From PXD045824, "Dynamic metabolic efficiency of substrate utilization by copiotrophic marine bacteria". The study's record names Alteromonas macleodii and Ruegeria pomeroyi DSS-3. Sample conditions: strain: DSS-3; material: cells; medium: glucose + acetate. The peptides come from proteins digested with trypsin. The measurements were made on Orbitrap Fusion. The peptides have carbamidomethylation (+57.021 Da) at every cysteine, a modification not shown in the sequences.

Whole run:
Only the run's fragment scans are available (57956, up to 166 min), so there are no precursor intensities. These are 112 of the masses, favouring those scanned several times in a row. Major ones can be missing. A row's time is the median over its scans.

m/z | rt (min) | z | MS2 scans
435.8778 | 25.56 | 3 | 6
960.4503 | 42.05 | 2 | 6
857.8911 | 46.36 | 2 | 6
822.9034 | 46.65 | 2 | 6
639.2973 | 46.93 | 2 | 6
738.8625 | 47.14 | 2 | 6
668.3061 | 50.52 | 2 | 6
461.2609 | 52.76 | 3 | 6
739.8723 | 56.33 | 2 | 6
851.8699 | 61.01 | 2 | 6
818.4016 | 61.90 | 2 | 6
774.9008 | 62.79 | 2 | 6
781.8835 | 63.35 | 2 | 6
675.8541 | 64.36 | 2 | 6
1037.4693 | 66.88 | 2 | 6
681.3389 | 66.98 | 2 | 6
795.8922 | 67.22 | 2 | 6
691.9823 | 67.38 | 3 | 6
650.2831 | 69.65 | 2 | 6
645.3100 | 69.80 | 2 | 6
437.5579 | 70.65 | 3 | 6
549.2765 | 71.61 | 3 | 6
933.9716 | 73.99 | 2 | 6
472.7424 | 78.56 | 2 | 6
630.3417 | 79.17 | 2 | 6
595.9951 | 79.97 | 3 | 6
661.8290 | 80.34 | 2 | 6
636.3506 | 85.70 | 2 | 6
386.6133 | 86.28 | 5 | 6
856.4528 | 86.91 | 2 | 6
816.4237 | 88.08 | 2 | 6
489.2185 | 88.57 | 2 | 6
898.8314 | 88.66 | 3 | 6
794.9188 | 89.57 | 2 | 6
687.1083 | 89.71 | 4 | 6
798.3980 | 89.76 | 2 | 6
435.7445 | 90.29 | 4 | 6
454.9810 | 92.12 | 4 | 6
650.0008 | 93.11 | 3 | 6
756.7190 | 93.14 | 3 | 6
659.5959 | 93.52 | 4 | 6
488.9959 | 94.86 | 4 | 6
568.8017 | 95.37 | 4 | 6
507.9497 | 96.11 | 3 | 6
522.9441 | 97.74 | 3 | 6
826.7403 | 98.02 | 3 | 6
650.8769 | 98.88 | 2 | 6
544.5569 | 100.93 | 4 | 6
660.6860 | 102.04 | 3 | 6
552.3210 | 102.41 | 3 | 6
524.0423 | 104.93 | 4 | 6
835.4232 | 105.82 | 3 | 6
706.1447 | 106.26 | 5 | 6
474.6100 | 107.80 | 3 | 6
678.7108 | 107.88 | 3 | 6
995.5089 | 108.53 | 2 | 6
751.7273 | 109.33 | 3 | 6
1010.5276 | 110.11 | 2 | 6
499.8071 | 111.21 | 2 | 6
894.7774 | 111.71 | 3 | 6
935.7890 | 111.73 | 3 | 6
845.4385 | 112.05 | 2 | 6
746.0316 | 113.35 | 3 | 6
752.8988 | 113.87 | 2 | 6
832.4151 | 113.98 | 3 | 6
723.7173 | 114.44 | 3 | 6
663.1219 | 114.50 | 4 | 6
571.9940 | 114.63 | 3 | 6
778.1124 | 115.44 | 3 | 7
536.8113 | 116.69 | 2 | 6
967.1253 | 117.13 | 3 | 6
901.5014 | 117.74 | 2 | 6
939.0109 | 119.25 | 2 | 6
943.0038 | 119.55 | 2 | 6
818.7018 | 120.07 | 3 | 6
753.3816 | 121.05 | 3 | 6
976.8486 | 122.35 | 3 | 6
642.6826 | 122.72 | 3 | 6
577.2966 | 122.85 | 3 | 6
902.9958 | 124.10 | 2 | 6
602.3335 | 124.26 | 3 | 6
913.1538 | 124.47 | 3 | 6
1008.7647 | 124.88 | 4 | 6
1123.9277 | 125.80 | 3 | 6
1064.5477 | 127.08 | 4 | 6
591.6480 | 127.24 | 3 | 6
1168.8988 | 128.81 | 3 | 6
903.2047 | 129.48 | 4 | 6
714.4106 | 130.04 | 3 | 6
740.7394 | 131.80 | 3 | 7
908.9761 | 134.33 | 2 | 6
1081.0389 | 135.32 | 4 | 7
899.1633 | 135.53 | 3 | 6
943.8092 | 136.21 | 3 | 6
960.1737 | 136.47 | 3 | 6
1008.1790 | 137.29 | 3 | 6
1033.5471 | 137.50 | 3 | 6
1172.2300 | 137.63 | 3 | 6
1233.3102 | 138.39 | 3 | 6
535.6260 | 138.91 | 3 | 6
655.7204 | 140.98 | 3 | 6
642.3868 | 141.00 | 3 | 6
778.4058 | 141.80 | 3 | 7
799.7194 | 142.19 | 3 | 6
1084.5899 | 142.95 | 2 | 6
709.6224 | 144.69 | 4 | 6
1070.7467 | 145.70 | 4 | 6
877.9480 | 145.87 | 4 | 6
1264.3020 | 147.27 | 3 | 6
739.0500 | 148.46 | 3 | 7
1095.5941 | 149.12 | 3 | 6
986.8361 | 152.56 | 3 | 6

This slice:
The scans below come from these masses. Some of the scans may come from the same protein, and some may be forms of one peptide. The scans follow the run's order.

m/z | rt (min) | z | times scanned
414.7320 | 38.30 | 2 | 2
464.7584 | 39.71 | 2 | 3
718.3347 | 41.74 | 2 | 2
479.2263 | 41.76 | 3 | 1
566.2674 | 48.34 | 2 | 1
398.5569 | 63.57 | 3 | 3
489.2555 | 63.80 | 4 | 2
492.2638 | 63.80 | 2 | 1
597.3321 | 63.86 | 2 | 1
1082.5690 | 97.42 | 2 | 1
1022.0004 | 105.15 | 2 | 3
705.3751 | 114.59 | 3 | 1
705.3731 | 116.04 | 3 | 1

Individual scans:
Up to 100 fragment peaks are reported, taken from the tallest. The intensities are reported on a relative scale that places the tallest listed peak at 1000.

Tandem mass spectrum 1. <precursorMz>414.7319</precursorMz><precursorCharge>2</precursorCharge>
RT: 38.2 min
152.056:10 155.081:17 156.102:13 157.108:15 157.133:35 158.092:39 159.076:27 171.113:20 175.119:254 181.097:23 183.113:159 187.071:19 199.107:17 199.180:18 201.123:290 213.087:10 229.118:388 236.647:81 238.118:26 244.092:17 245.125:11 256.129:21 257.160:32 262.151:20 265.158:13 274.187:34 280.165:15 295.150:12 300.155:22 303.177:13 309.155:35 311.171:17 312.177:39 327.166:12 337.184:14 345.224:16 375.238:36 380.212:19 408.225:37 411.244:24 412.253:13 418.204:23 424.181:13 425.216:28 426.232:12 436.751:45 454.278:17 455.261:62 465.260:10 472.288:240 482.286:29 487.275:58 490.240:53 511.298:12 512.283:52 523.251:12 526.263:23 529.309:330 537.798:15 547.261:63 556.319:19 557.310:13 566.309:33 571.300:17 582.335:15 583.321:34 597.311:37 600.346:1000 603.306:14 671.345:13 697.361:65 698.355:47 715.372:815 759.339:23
Peptide matches:
1) IDAGPTVR (prob. 99%)
Peak annotations:
int GP: 155.081
y1-18: 157.108
y1-17: 158.092
int DA-28: 159.076
int PT-28: 171.113
y1: 175.119
int PT-18: 181.097
int DA: 187.071
int PT: 199.107
a2: 201.123
b2: 229.118
y4^2: 236.647
int GPT-18: 238.118
int DAG: 244.092
int GPT: 256.129
y2-17: 257.160
y5^2: 265.158
y2: 274.187
b3: 300.155
int AGPT: 327.166
y3: 375.238
y4-18: 454.278
y4-17: 455.261
y4: 472.288
y5-18: 511.298
y5-17: 512.283
y5: 529.309
y6-18: 582.335
y6-17: 583.321
y6: 600.346
y7-18: 697.361
y7: 715.372

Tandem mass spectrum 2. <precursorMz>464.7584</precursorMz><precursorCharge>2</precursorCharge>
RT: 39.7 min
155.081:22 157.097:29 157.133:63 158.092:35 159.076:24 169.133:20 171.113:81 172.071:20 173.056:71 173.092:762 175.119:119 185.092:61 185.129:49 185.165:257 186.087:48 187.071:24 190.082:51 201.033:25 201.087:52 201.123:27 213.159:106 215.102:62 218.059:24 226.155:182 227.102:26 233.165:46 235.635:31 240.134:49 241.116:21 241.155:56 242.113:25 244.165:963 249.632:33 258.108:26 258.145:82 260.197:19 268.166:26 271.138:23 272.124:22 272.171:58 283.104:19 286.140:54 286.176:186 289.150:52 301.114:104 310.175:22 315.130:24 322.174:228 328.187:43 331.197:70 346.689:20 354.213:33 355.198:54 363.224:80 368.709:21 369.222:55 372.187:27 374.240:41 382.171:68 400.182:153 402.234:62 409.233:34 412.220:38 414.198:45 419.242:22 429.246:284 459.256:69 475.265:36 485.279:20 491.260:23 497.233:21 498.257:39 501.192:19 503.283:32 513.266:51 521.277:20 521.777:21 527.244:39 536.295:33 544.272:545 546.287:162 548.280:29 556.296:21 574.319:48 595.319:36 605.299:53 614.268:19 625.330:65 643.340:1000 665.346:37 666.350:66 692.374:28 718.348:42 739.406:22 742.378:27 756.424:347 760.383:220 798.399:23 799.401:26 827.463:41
Peptide matches:
1) TALVDGQPK (prob. 99%)
Peak annotations:
b2-18: 155.081
int AL-28: 157.133
int GQ-28: 158.092
int DG: 173.056
b2: 173.092
int AL: 185.129
int LV-28: 185.165
int GQ: 186.087
int LV: 213.159
int VD: 215.102
y2-18: 226.155
y2: 244.165
b3-18: 268.166
int VDG: 272.124
b3: 286.176
int DGQ: 301.114
y6^2: 322.174
int LVD: 328.187
y3-18: 354.213
y3-17: 355.198
int VDGQ: 400.182
y4-17: 412.220
y4: 429.246
y5-17: 527.244
y5: 544.272
y6-18: 625.330
y6: 643.340
y7: 756.424
y8: 827.463

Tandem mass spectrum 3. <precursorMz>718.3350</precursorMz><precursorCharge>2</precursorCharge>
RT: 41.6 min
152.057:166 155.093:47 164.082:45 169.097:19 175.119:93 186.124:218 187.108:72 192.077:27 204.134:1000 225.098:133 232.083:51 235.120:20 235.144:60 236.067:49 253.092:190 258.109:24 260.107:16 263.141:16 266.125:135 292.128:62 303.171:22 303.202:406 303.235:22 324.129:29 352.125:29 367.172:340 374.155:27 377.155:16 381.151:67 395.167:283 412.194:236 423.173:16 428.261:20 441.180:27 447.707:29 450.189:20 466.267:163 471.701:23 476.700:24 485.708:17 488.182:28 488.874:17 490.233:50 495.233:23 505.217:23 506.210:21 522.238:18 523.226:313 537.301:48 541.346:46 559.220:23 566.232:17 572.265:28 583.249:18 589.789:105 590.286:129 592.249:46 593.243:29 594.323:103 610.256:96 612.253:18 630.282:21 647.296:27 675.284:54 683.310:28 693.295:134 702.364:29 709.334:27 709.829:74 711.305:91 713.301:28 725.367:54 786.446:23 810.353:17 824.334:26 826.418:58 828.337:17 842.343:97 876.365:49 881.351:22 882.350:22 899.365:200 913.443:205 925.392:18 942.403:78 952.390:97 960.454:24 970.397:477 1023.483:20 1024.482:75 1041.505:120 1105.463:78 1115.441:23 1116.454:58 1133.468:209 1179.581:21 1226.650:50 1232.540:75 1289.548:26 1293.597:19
Peptide matches:
1) AADHQSTMGAYVGK (prob. 99%)
Peak annotations:
y2-18: 186.124
y2-17: 187.108
y2: 204.134
int DH-28: 225.098
int YV-28: 235.144
int DH: 253.092
b3: 258.109
int MGA: 260.107
int YV: 263.141
int HQ: 266.125
int GAY: 292.128
y3: 303.202
int ADH: 324.129
a4: 367.172
b4-18: 377.155
int DHQ: 381.151
b4: 395.167
int MGAY: 423.173
b9-18^2: 441.180
b9^2: 450.189
y4: 466.267
b10-18^2: 476.700
b10^2: 485.708
a5: 495.233
b5-18: 505.217
b5: 523.226
y5: 537.301
y11^2: 589.789
y11^2 13C: 590.286
b6-18: 592.249
y6: 594.323
b6: 610.256
y12^2: 647.296
a7: 683.310
b7-18: 693.295
p-18^2: 709.334
p-17^2: 709.829
b7: 711.305
y7: 725.367
b8-18: 824.334
y8: 826.418
b8: 842.343
b9-18: 881.351
b9-17: 882.350
b9: 899.365
y9: 913.443
a10: 942.403
b10-18: 952.390
b10: 970.397
y10-18: 1023.483
y10-17: 1024.482
y10: 1041.505
b11-18: 1115.441
b11-17: 1116.454
b11: 1133.468
b12: 1232.540
b13: 1289.548
y12: 1293.597

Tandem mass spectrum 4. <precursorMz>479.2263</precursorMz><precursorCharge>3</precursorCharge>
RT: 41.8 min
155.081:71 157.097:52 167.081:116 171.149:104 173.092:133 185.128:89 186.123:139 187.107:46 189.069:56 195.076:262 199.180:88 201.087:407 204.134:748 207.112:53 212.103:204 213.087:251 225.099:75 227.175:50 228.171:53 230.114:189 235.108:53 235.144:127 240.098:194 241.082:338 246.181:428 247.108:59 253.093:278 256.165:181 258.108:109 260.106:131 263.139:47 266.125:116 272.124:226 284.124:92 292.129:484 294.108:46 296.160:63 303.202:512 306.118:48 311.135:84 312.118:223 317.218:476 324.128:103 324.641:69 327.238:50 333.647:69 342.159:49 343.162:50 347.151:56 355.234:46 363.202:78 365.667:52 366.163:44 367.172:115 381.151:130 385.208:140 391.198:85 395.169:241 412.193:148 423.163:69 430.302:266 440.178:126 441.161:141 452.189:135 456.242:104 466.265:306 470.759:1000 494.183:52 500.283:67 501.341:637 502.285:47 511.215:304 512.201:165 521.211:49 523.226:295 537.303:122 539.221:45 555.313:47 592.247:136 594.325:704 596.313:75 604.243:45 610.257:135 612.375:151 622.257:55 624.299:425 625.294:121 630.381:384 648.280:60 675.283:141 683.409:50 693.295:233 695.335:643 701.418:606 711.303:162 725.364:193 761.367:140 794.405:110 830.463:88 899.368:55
Same neutral mass as scan 3, in a different charge state and at about the same time. Shared peaks include that scan's b7, b9, y2, y3, y4, y5, y6 and y7.
Peptide matches:
1) AADHQSTMGAYVGK (prob. 99%)
Peak annotations:
y2-18: 186.123
y2-17: 187.107
y2: 204.134
a3: 230.114
b3-18: 240.098
b3: 258.108
int MGA: 260.106
int GAY: 292.129
y3: 303.202
int ADH: 324.128
b7-18^2: 347.151
a4: 367.172
int DHQ: 381.151
int GAYV: 391.198
b4: 395.169
int ADHQ: 452.189
y4: 466.265
b5: 523.226
y5: 537.303
b6-18: 592.247
y6: 594.325
b6: 610.257
b7-18: 693.295
b7: 711.303
y7: 725.364
b9: 899.368
Likely interfering peptide: QEAEALAVK, 2+, precursor 479.76. Ions: y2 246.181, y3 317.218, y4 430.302, y5 501.341, y6 630.381, y7 701.418, y8 830.463

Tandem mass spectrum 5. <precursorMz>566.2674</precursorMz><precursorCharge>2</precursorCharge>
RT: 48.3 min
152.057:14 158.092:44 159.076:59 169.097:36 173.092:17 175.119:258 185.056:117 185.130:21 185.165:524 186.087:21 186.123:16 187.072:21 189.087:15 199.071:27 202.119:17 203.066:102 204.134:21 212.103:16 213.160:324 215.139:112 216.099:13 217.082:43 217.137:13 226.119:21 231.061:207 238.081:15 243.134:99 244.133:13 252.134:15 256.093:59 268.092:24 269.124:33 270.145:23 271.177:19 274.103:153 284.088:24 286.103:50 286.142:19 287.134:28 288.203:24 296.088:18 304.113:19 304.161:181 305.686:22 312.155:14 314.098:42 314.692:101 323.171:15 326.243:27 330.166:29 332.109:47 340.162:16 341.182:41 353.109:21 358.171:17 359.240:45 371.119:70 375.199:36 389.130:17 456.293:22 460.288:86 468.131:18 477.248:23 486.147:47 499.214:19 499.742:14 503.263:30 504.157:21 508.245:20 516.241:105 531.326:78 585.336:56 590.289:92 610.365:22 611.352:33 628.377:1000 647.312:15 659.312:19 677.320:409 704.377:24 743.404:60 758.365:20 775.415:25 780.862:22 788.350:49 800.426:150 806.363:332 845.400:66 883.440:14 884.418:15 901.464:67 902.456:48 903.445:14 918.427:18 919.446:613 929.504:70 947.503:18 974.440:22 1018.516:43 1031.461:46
Peptide matches:
1) DDTGDPATAIR (prob. 99%)
Peak annotations:
y1-17: 158.092
y1: 175.119
a2: 203.066
b2: 231.061
int PAT-18: 252.134
int DTG-18: 256.093
int PAT: 270.145
y2-17: 271.177
int DTG: 274.103
y2: 288.203
a3: 304.113
y6-18^2: 305.686
b3-18: 314.098
y6^2: 314.692
b3: 332.109
int PATA: 341.182
y3: 359.240
b4-18: 371.119
b4: 389.130
y4: 460.288
b5-18: 486.147
b5: 504.157
y5: 531.326
y6-18: 610.365
y6-17: 611.352
y6: 628.377
y7: 743.404
y8: 800.426
Likely interfering peptide: VGESEIPDER, 2+, precursor 565.77. Ions: b3 286.142, y2 304.161, y4 516.241, y6 758.365, y7 845.400, y8 974.440, y9 1031.461

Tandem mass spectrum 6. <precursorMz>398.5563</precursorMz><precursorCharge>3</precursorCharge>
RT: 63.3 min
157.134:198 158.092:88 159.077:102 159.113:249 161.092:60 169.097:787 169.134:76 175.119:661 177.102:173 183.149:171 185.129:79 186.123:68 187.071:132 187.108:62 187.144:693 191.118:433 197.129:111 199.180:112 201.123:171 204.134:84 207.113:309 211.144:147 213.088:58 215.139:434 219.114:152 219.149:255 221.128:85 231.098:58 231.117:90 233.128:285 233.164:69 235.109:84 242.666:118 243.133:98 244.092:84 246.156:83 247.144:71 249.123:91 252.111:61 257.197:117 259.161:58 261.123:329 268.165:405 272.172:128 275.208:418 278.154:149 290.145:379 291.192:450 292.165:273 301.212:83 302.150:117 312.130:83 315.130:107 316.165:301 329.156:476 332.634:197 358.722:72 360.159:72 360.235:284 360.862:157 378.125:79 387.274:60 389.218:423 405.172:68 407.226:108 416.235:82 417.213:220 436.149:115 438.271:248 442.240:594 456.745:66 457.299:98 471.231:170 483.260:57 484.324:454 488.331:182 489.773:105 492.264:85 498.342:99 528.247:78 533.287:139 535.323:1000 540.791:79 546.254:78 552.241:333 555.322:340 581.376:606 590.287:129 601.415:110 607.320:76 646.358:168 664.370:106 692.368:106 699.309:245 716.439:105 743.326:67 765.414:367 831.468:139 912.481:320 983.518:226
Peptide matches:
1) LPAFTEPYKK (prob. 99%)
Peak annotations:
a2: 183.149
b2: 211.144
y2-18: 257.197
y4^2: 268.165
y2: 275.208
y9^3: 360.862
y3: 438.271
y7^2: 456.745
y8-18^2: 483.260
y8^2: 492.264
y4: 535.323
y9^2: 540.791
y5-18: 646.358
y5: 664.370
y6: 765.414
y7: 912.481
y8: 983.518
Likely interfering peptide: ADAGITSFDDLKGKR, 4+, precursor 399.21. Ions: y1 175.119, b2 187.071, b4 315.130, y3 360.235, y4 488.331, y5 601.415, y6 716.439, y7 831.468

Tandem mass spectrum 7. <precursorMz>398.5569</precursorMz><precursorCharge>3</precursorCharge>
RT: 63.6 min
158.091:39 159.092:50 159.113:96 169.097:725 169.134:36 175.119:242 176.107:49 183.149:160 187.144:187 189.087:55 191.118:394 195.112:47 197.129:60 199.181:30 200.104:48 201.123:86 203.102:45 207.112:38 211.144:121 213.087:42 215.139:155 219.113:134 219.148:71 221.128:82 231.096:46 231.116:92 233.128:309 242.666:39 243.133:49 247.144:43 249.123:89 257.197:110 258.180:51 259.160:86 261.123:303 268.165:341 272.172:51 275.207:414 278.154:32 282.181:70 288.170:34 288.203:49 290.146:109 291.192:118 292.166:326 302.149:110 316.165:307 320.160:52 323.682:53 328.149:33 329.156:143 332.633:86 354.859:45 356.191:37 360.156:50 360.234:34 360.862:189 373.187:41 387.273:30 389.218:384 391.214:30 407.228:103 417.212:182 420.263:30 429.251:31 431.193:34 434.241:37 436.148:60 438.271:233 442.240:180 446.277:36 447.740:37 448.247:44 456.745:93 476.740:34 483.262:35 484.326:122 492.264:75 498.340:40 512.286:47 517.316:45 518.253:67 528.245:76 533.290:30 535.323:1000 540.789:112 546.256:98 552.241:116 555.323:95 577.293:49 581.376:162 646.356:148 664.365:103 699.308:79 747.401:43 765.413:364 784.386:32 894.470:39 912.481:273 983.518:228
Same precursor as scan 6 and at about the same time. Recurring here: scan 6's y5, y6, y7, y7^2, y8, y8^2, y9^2 and y9^3.
Peptide matches:
1) LPAFTEPYKK (prob. 99%)
Peak annotations:
a2: 183.149
b2: 211.144
y2-18: 257.197
y2-17: 258.180
y4^2: 268.165
y2: 275.207
b3: 282.181
int AFT-18: 302.149
int PAF: 316.165
int AFT: 320.160
y5-18^2: 323.682
int TEP: 328.149
y9^3: 360.862
int PYK: 389.218
int PAFT: 417.212
y3-18: 420.263
b4: 429.251
y3: 438.271
y7-18^2: 447.740
y7^2: 456.745
y8-18^2: 483.262
y8^2: 492.264
b5-18: 512.286
y4-18: 517.316
y4: 535.323
y9^2: 540.789
int PAFTE: 546.256
y5-18: 646.356
y5: 664.365
y6-18: 747.401
y6: 765.413
y7-18: 894.470
y7: 912.481
y8: 983.518

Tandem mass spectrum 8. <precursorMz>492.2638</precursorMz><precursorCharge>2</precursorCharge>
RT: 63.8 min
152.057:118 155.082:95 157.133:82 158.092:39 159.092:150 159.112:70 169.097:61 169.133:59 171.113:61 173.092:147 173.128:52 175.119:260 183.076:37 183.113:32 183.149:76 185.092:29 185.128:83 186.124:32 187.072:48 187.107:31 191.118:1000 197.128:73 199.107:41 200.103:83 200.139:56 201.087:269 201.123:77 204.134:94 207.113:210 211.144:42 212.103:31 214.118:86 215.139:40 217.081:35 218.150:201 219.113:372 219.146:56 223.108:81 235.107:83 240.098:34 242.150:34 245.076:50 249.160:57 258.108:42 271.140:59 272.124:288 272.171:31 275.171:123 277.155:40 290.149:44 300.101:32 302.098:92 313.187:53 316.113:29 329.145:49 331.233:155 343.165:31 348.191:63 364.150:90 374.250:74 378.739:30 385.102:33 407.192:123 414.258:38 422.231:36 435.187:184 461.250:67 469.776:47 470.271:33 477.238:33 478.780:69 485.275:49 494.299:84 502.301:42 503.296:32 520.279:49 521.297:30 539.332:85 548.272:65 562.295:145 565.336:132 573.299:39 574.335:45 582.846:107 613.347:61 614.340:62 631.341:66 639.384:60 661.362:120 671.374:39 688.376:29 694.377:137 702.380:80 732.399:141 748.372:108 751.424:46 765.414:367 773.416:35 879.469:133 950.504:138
Peptide matches:
1) AFAEAYIAK (prob. 99%)
Peak annotations:
a2: 191.118
y2-18: 200.139
y2-17: 201.123
y2: 218.150
b2: 219.113
int AEA: 272.124
b3: 290.149
y3: 331.233
int AYI: 348.191
int EAY: 364.150
int AEAY: 435.187
int EAYI: 477.238
y4: 494.299
y5: 565.336
y6: 694.377
b7-18: 748.372
y7: 765.414
Likely interfering peptide: AAAAQLAFASAEAKR, 3+, precursor 492.60. Ions: y1 175.119, b3 214.118, y3 374.250, y4 503.296, y6 661.362, y7 732.399, y8 879.469, y9 950.504

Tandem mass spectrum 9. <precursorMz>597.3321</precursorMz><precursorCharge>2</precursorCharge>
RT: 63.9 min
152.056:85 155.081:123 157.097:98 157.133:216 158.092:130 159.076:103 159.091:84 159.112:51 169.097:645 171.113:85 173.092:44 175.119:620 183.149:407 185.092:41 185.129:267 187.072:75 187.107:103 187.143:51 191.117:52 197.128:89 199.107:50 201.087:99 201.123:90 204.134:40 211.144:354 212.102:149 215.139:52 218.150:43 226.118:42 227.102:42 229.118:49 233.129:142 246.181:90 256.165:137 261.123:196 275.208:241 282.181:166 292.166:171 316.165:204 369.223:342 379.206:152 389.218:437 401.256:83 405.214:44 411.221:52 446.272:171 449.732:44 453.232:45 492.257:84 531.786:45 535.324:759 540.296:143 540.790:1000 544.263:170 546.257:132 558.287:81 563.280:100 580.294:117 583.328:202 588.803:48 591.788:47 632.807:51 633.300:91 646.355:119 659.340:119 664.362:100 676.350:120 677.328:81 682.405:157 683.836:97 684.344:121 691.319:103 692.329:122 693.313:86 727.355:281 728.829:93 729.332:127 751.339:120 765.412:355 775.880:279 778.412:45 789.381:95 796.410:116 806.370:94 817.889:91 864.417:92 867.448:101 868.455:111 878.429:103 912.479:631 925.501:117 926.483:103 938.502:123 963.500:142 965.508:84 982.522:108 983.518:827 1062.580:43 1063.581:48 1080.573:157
The same neutral mass as scan 7, in a different charge state and at about the same time. The peaks in common include that scan's y2, y4, y5, y6, y7, y8, y8^2 and y9^2.
Peptide matches:
1) LPAFTEPYKK (prob. 99%)
Peak annotations:
a2: 183.149
b2: 211.144
y2: 275.208
b3: 282.181
int PAF: 316.165
int PYK: 389.218
y8^2: 492.257
y9-18^2: 531.786
y4: 535.324
y9^2: 540.790
int PAFTE: 546.257
y5-18: 646.355
b6: 659.340
y5: 664.362
y6: 765.412
y7: 912.479
y8-18: 965.508
y8: 983.518
y9: 1080.573

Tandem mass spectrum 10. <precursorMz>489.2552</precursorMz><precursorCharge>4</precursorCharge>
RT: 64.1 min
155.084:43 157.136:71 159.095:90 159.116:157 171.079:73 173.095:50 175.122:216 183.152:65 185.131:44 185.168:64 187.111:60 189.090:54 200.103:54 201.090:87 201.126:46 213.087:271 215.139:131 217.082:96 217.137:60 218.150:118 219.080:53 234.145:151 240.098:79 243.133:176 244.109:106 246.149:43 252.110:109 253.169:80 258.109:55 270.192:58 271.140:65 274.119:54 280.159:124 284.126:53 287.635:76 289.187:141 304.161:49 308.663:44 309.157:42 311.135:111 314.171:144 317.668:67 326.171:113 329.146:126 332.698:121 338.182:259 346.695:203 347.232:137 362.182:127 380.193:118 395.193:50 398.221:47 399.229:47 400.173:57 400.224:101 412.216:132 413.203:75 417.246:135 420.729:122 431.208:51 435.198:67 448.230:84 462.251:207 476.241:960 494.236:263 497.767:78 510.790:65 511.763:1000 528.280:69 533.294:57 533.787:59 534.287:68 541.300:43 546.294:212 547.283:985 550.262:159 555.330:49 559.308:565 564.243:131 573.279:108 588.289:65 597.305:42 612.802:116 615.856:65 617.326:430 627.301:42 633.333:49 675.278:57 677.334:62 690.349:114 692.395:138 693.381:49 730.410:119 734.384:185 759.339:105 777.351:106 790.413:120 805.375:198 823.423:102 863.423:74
Peptide matches:
1) LRPSTHMQAAMLAEQAAK (prob. 99%)
Peak annotations:
b3-18^2: 175.122
int QA: 200.103
y2-17: 201.126
y2: 218.150
int EQ-18: 240.098
b2-17: 253.169
int EQ: 258.109
b2: 270.192
int QAA: 271.140
y3: 289.187
int AEQ-18: 311.135
int LAE: 314.171
int AEQ: 329.146
b6-17^2: 338.182
b6^2: 346.695
b7^2: 412.216
y4: 417.246
b8^2: 476.241
b9^2: 511.763
y5-18: 528.280
y5: 546.294
b10^2: 547.283
b5: 555.330
b11^2: 612.802
y6: 617.326
y7: 730.410
b7: 823.423
Likely interfering peptide: ELHNPADMPDLSK, 3+, precursor 489.57. Ions: y2 234.145, b2 243.133, y3 347.232, b3 380.193, b4 494.236, y5 559.308, y6 690.349, b7 777.351, y7 805.375

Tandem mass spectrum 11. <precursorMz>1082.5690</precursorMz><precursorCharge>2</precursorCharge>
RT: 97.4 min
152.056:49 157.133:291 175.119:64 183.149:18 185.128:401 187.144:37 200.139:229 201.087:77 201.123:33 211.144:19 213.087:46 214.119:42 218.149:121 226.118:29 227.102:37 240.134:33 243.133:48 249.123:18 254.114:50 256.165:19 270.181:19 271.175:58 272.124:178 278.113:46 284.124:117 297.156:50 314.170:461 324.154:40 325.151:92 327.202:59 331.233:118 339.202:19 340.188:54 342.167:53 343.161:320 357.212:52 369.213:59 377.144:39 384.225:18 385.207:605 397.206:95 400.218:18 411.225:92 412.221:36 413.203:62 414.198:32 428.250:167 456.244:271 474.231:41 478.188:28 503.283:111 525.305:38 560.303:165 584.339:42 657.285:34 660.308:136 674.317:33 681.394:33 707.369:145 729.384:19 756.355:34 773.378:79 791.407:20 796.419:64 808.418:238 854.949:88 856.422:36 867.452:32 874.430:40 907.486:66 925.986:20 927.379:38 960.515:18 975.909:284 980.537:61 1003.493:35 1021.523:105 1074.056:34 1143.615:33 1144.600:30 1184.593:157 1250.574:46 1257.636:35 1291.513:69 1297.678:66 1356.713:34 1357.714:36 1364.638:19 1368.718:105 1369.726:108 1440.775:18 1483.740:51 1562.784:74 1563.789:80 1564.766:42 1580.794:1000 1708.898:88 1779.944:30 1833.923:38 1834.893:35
Peptide matches:
1) AIEAAKPDAIYNVTFGGDLAK (prob. 99%)
Peak annotations:
a2: 157.133
b2: 185.128
y2-18: 200.139
int EA: 201.087
y2-17: 201.123
int PD: 213.087
int NV: 214.119
y2: 218.149
int IE: 243.133
int TF: 249.123
int EAA-18: 254.114
int AAK: 271.175
int EAA: 272.124
int YN: 278.113
int PDA: 284.124
b3: 314.170
y3: 331.233
int GGDL: 343.161
a4: 357.212
int FGGD: 377.144
b4: 385.207
int PDAI: 397.206
int EAAK: 400.218
int AKPD: 412.221
y4-18: 428.250
b5: 456.244
y5: 503.283
y6: 560.303
b6: 584.339
int PDAIYN: 674.317
b7: 681.394
y7: 707.369
b14^2: 729.384
b8: 796.419
y8: 808.418
y16^2: 854.949
b9: 867.452
y9: 907.486
y18^2: 925.986
b10: 980.537
y10: 1021.523
p-17^2: 1074.056
y11: 1184.593
b12: 1257.636
y12: 1297.678
b13: 1356.713
b13 13C: 1357.714
y13: 1368.718
y13 13C: 1369.726
y14: 1483.740
y15-18: 1562.784
y15-18 13C: 1563.789
y15: 1580.794
y16: 1708.898

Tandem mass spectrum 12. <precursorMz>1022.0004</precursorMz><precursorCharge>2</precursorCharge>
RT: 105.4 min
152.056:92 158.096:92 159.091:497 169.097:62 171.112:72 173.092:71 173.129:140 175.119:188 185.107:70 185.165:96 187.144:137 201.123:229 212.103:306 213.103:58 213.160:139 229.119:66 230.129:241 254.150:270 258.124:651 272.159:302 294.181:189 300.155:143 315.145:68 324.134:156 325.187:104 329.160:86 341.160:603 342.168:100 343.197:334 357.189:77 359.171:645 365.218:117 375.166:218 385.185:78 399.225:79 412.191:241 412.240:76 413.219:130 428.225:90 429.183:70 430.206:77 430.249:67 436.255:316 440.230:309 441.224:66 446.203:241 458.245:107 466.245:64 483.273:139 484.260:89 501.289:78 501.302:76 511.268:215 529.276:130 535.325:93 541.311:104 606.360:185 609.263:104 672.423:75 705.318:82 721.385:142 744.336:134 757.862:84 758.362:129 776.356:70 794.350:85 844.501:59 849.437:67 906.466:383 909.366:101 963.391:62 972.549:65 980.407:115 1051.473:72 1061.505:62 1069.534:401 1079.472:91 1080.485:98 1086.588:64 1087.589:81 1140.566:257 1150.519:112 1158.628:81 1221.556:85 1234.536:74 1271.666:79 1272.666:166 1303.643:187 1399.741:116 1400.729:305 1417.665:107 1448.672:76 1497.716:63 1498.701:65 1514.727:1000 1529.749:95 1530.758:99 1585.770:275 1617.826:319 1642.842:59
Peptide matches:
1) WATVAPNYAYGQDAVAAFK (prob. 99%)
Peak annotations:
imm. W: 159.091
int AP: 169.097
int VA: 171.112
int AT: 173.092
int TV-28: 173.129
int TV: 201.123
int PN: 212.103
a2: 230.129
int ATV-18: 254.150
b2: 258.124
int ATV: 272.159
y2: 294.181
b3-18: 341.160
int ATVA: 343.197
b3: 359.171
y3: 365.218
int PNY: 375.166
y4: 436.255
b4-18: 440.230
int APNY: 446.203
b4: 458.245
b5-18: 511.268
b5: 529.276
y5: 535.325
y6: 606.360
int PNYAY: 609.263
y7: 721.385
y14^2: 757.862
y14^2 13C: 758.362
y8: 849.437
y9: 906.466
y10: 1069.534
y11: 1140.566
y12: 1303.643
y13: 1417.665
y14: 1514.727
y15: 1585.770

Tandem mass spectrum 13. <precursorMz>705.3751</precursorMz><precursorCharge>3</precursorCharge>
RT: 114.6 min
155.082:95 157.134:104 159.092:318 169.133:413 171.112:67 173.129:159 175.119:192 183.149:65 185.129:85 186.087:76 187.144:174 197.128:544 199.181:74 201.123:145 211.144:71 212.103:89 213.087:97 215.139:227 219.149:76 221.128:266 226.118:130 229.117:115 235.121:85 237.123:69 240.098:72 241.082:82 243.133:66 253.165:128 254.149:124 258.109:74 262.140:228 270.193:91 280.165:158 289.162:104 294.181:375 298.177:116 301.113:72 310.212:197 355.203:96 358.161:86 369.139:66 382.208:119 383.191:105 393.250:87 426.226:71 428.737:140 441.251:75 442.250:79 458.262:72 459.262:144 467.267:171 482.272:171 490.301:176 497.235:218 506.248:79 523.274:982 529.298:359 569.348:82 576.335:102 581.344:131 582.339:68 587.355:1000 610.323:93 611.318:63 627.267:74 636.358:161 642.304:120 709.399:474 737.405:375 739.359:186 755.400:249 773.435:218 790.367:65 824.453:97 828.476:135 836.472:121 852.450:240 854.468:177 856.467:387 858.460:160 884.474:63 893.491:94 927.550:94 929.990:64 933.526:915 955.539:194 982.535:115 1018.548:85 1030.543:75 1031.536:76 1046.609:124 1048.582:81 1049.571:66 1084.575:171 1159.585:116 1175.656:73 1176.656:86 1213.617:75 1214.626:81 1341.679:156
Peptide matches:
1) LRPDVQFVEEQWPPVFK (prob. 99%)
Peak annotations:
imm. W: 159.092
b3-18^2: 175.119
y3^2: 197.128
b2-17: 253.165
b2: 270.193
y2: 294.181
b6^2: 355.203
int VEE: 358.161
y3: 393.250
b7^2: 428.737
int PPVF: 441.251
b4: 482.272
y4: 490.301
b5: 581.344
y5: 587.355
b6: 709.399
y6: 773.435
a7: 828.476
b7: 856.467
y7-17: 884.474
b8: 955.539
y8: 1030.543
b9: 1084.575
y9: 1159.585
b10: 1213.617
b10 13C: 1214.626
b11: 1341.679
Likely interfering peptide: LTLPVGQDLELPVTLPHGGR, 3+, precursor 704.73. Ions: b2 215.139, y3 289.162, y5 523.274, y6 636.358, y7 737.405, b8 824.453, y8 836.472, y9 933.526, y10 1046.609, y11 1175.656

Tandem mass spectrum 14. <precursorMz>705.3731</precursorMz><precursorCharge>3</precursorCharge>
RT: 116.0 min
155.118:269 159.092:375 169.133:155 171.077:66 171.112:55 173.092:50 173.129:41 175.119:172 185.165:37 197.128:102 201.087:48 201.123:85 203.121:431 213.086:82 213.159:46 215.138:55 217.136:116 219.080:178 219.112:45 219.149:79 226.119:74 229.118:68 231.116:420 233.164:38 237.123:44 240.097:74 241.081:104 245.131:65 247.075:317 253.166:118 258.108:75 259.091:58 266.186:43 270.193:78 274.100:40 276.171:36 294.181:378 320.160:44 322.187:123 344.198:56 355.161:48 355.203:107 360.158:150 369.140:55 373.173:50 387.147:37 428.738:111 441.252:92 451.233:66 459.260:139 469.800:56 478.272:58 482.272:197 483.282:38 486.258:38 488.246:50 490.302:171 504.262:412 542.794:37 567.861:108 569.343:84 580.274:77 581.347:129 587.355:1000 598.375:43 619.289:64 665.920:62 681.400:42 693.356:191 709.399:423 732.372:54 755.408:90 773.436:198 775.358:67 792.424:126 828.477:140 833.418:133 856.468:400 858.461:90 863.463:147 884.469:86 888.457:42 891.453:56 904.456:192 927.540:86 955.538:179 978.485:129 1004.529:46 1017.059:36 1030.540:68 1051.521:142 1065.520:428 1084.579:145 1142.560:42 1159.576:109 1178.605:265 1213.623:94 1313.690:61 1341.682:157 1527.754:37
The same precursor as scan 13. Recurring here: scan 13's b11, y2, y3^2, y4, y5, y6, y8 and y9.
Peptide matches:
1) LRPDVQFVEEQWPPVFK (prob. 99%)
Peak annotations:
imm. W: 159.092
b3-18^2: 175.119
y3^2: 197.128
b2-17: 253.166
b2: 270.193
y2-18: 276.171
y2: 294.181
b6^2: 355.203
b7^2: 428.738
int PPVF: 441.252
b8^2: 478.272
b4: 482.272
y4: 490.302
b9^2: 542.794
b5: 581.347
y5: 587.355
a6: 681.400
b6: 709.399
y6: 773.436
a7: 828.477
b7: 856.468
y7-17: 884.469
a8: 927.540
b8: 955.538
y8: 1030.540
b9: 1084.579
y9-17: 1142.560
y9: 1159.576
b10: 1213.623
a11: 1313.690
b11: 1341.682
b12: 1527.754
Likely interfering peptide: VMISDAVLEEFR, 2+, precursor 704.86. Ions: b2 231.116, y2 322.187, b3 344.198, y3 451.233, y4 580.274, y5 693.356, y6 792.424, y7 863.463, y8 978.485, y9 1065.520, y10 1178.605

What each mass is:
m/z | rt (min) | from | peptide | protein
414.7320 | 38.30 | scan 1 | IDAGPTVR | Branched-chain amino acid ABC transporter, periplasmic substrate-binding protein (Q5LV77)
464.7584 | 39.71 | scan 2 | TALVDGQPK | Branched-chain amino acid ABC transporter, periplasmic substrate-binding protein (Q5LV77)
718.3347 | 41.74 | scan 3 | AADHQSTMGAYVGK | Branched-chain amino acid ABC transporter, periplasmic substrate-binding protein (Q5LV77)
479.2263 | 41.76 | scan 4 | AADHQSTMGAYVGK | Branched-chain amino acid ABC transporter, periplasmic substrate-binding protein (Q5LV77)
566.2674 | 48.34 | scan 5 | DDTGDPATAIR | Branched-chain amino acid ABC transporter, periplasmic substrate-binding protein (Q5LV77)
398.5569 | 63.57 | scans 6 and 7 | LPAFTEPYKK | Branched-chain amino acid ABC transporter, periplasmic substrate-binding protein (Q5LV77)
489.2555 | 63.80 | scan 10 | LRPSTHMQAAMLAEQAAK | Branched-chain amino acid ABC transporter, periplasmic substrate-binding protein (Q5LV77)
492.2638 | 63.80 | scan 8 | AFAEAYIAK | Branched-chain amino acid ABC transporter, periplasmic substrate-binding protein (Q5LV77)
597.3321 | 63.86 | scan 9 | LPAFTEPYKK | Branched-chain amino acid ABC transporter, periplasmic substrate-binding protein (Q5LV77)
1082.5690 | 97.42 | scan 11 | AIEAAKPDAIYNVTFGGDLAK | Branched-chain amino acid ABC transporter, periplasmic substrate-binding protein (Q5LV77)
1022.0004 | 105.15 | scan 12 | WATVAPNYAYGQDAVAAFK | Branched-chain amino acid ABC transporter, periplasmic substrate-binding protein (Q5LV77)
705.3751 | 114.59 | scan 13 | LRPDVQFVEEQWPPVFK | Branched-chain amino acid ABC transporter, periplasmic substrate-binding protein (Q5LV77)
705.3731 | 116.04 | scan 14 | LRPDVQFVEEQWPPVFK | Branched-chain amino acid ABC transporter, periplasmic substrate-binding protein (Q5LV77)

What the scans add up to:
- Scans 1, 2, 3, 4, 5, 6, 7, 8, 9, 10, 11, 12, 13 and 14: 10 peptides of Branched-chain amino acid ABC transporter, periplasmic substrate-binding protein (SPO0825, Q5LV77). These scans cover residues 74-83, 109-119, 178-195, 201-219, 225-270, 325-333 and 388-410 of its 436 residues.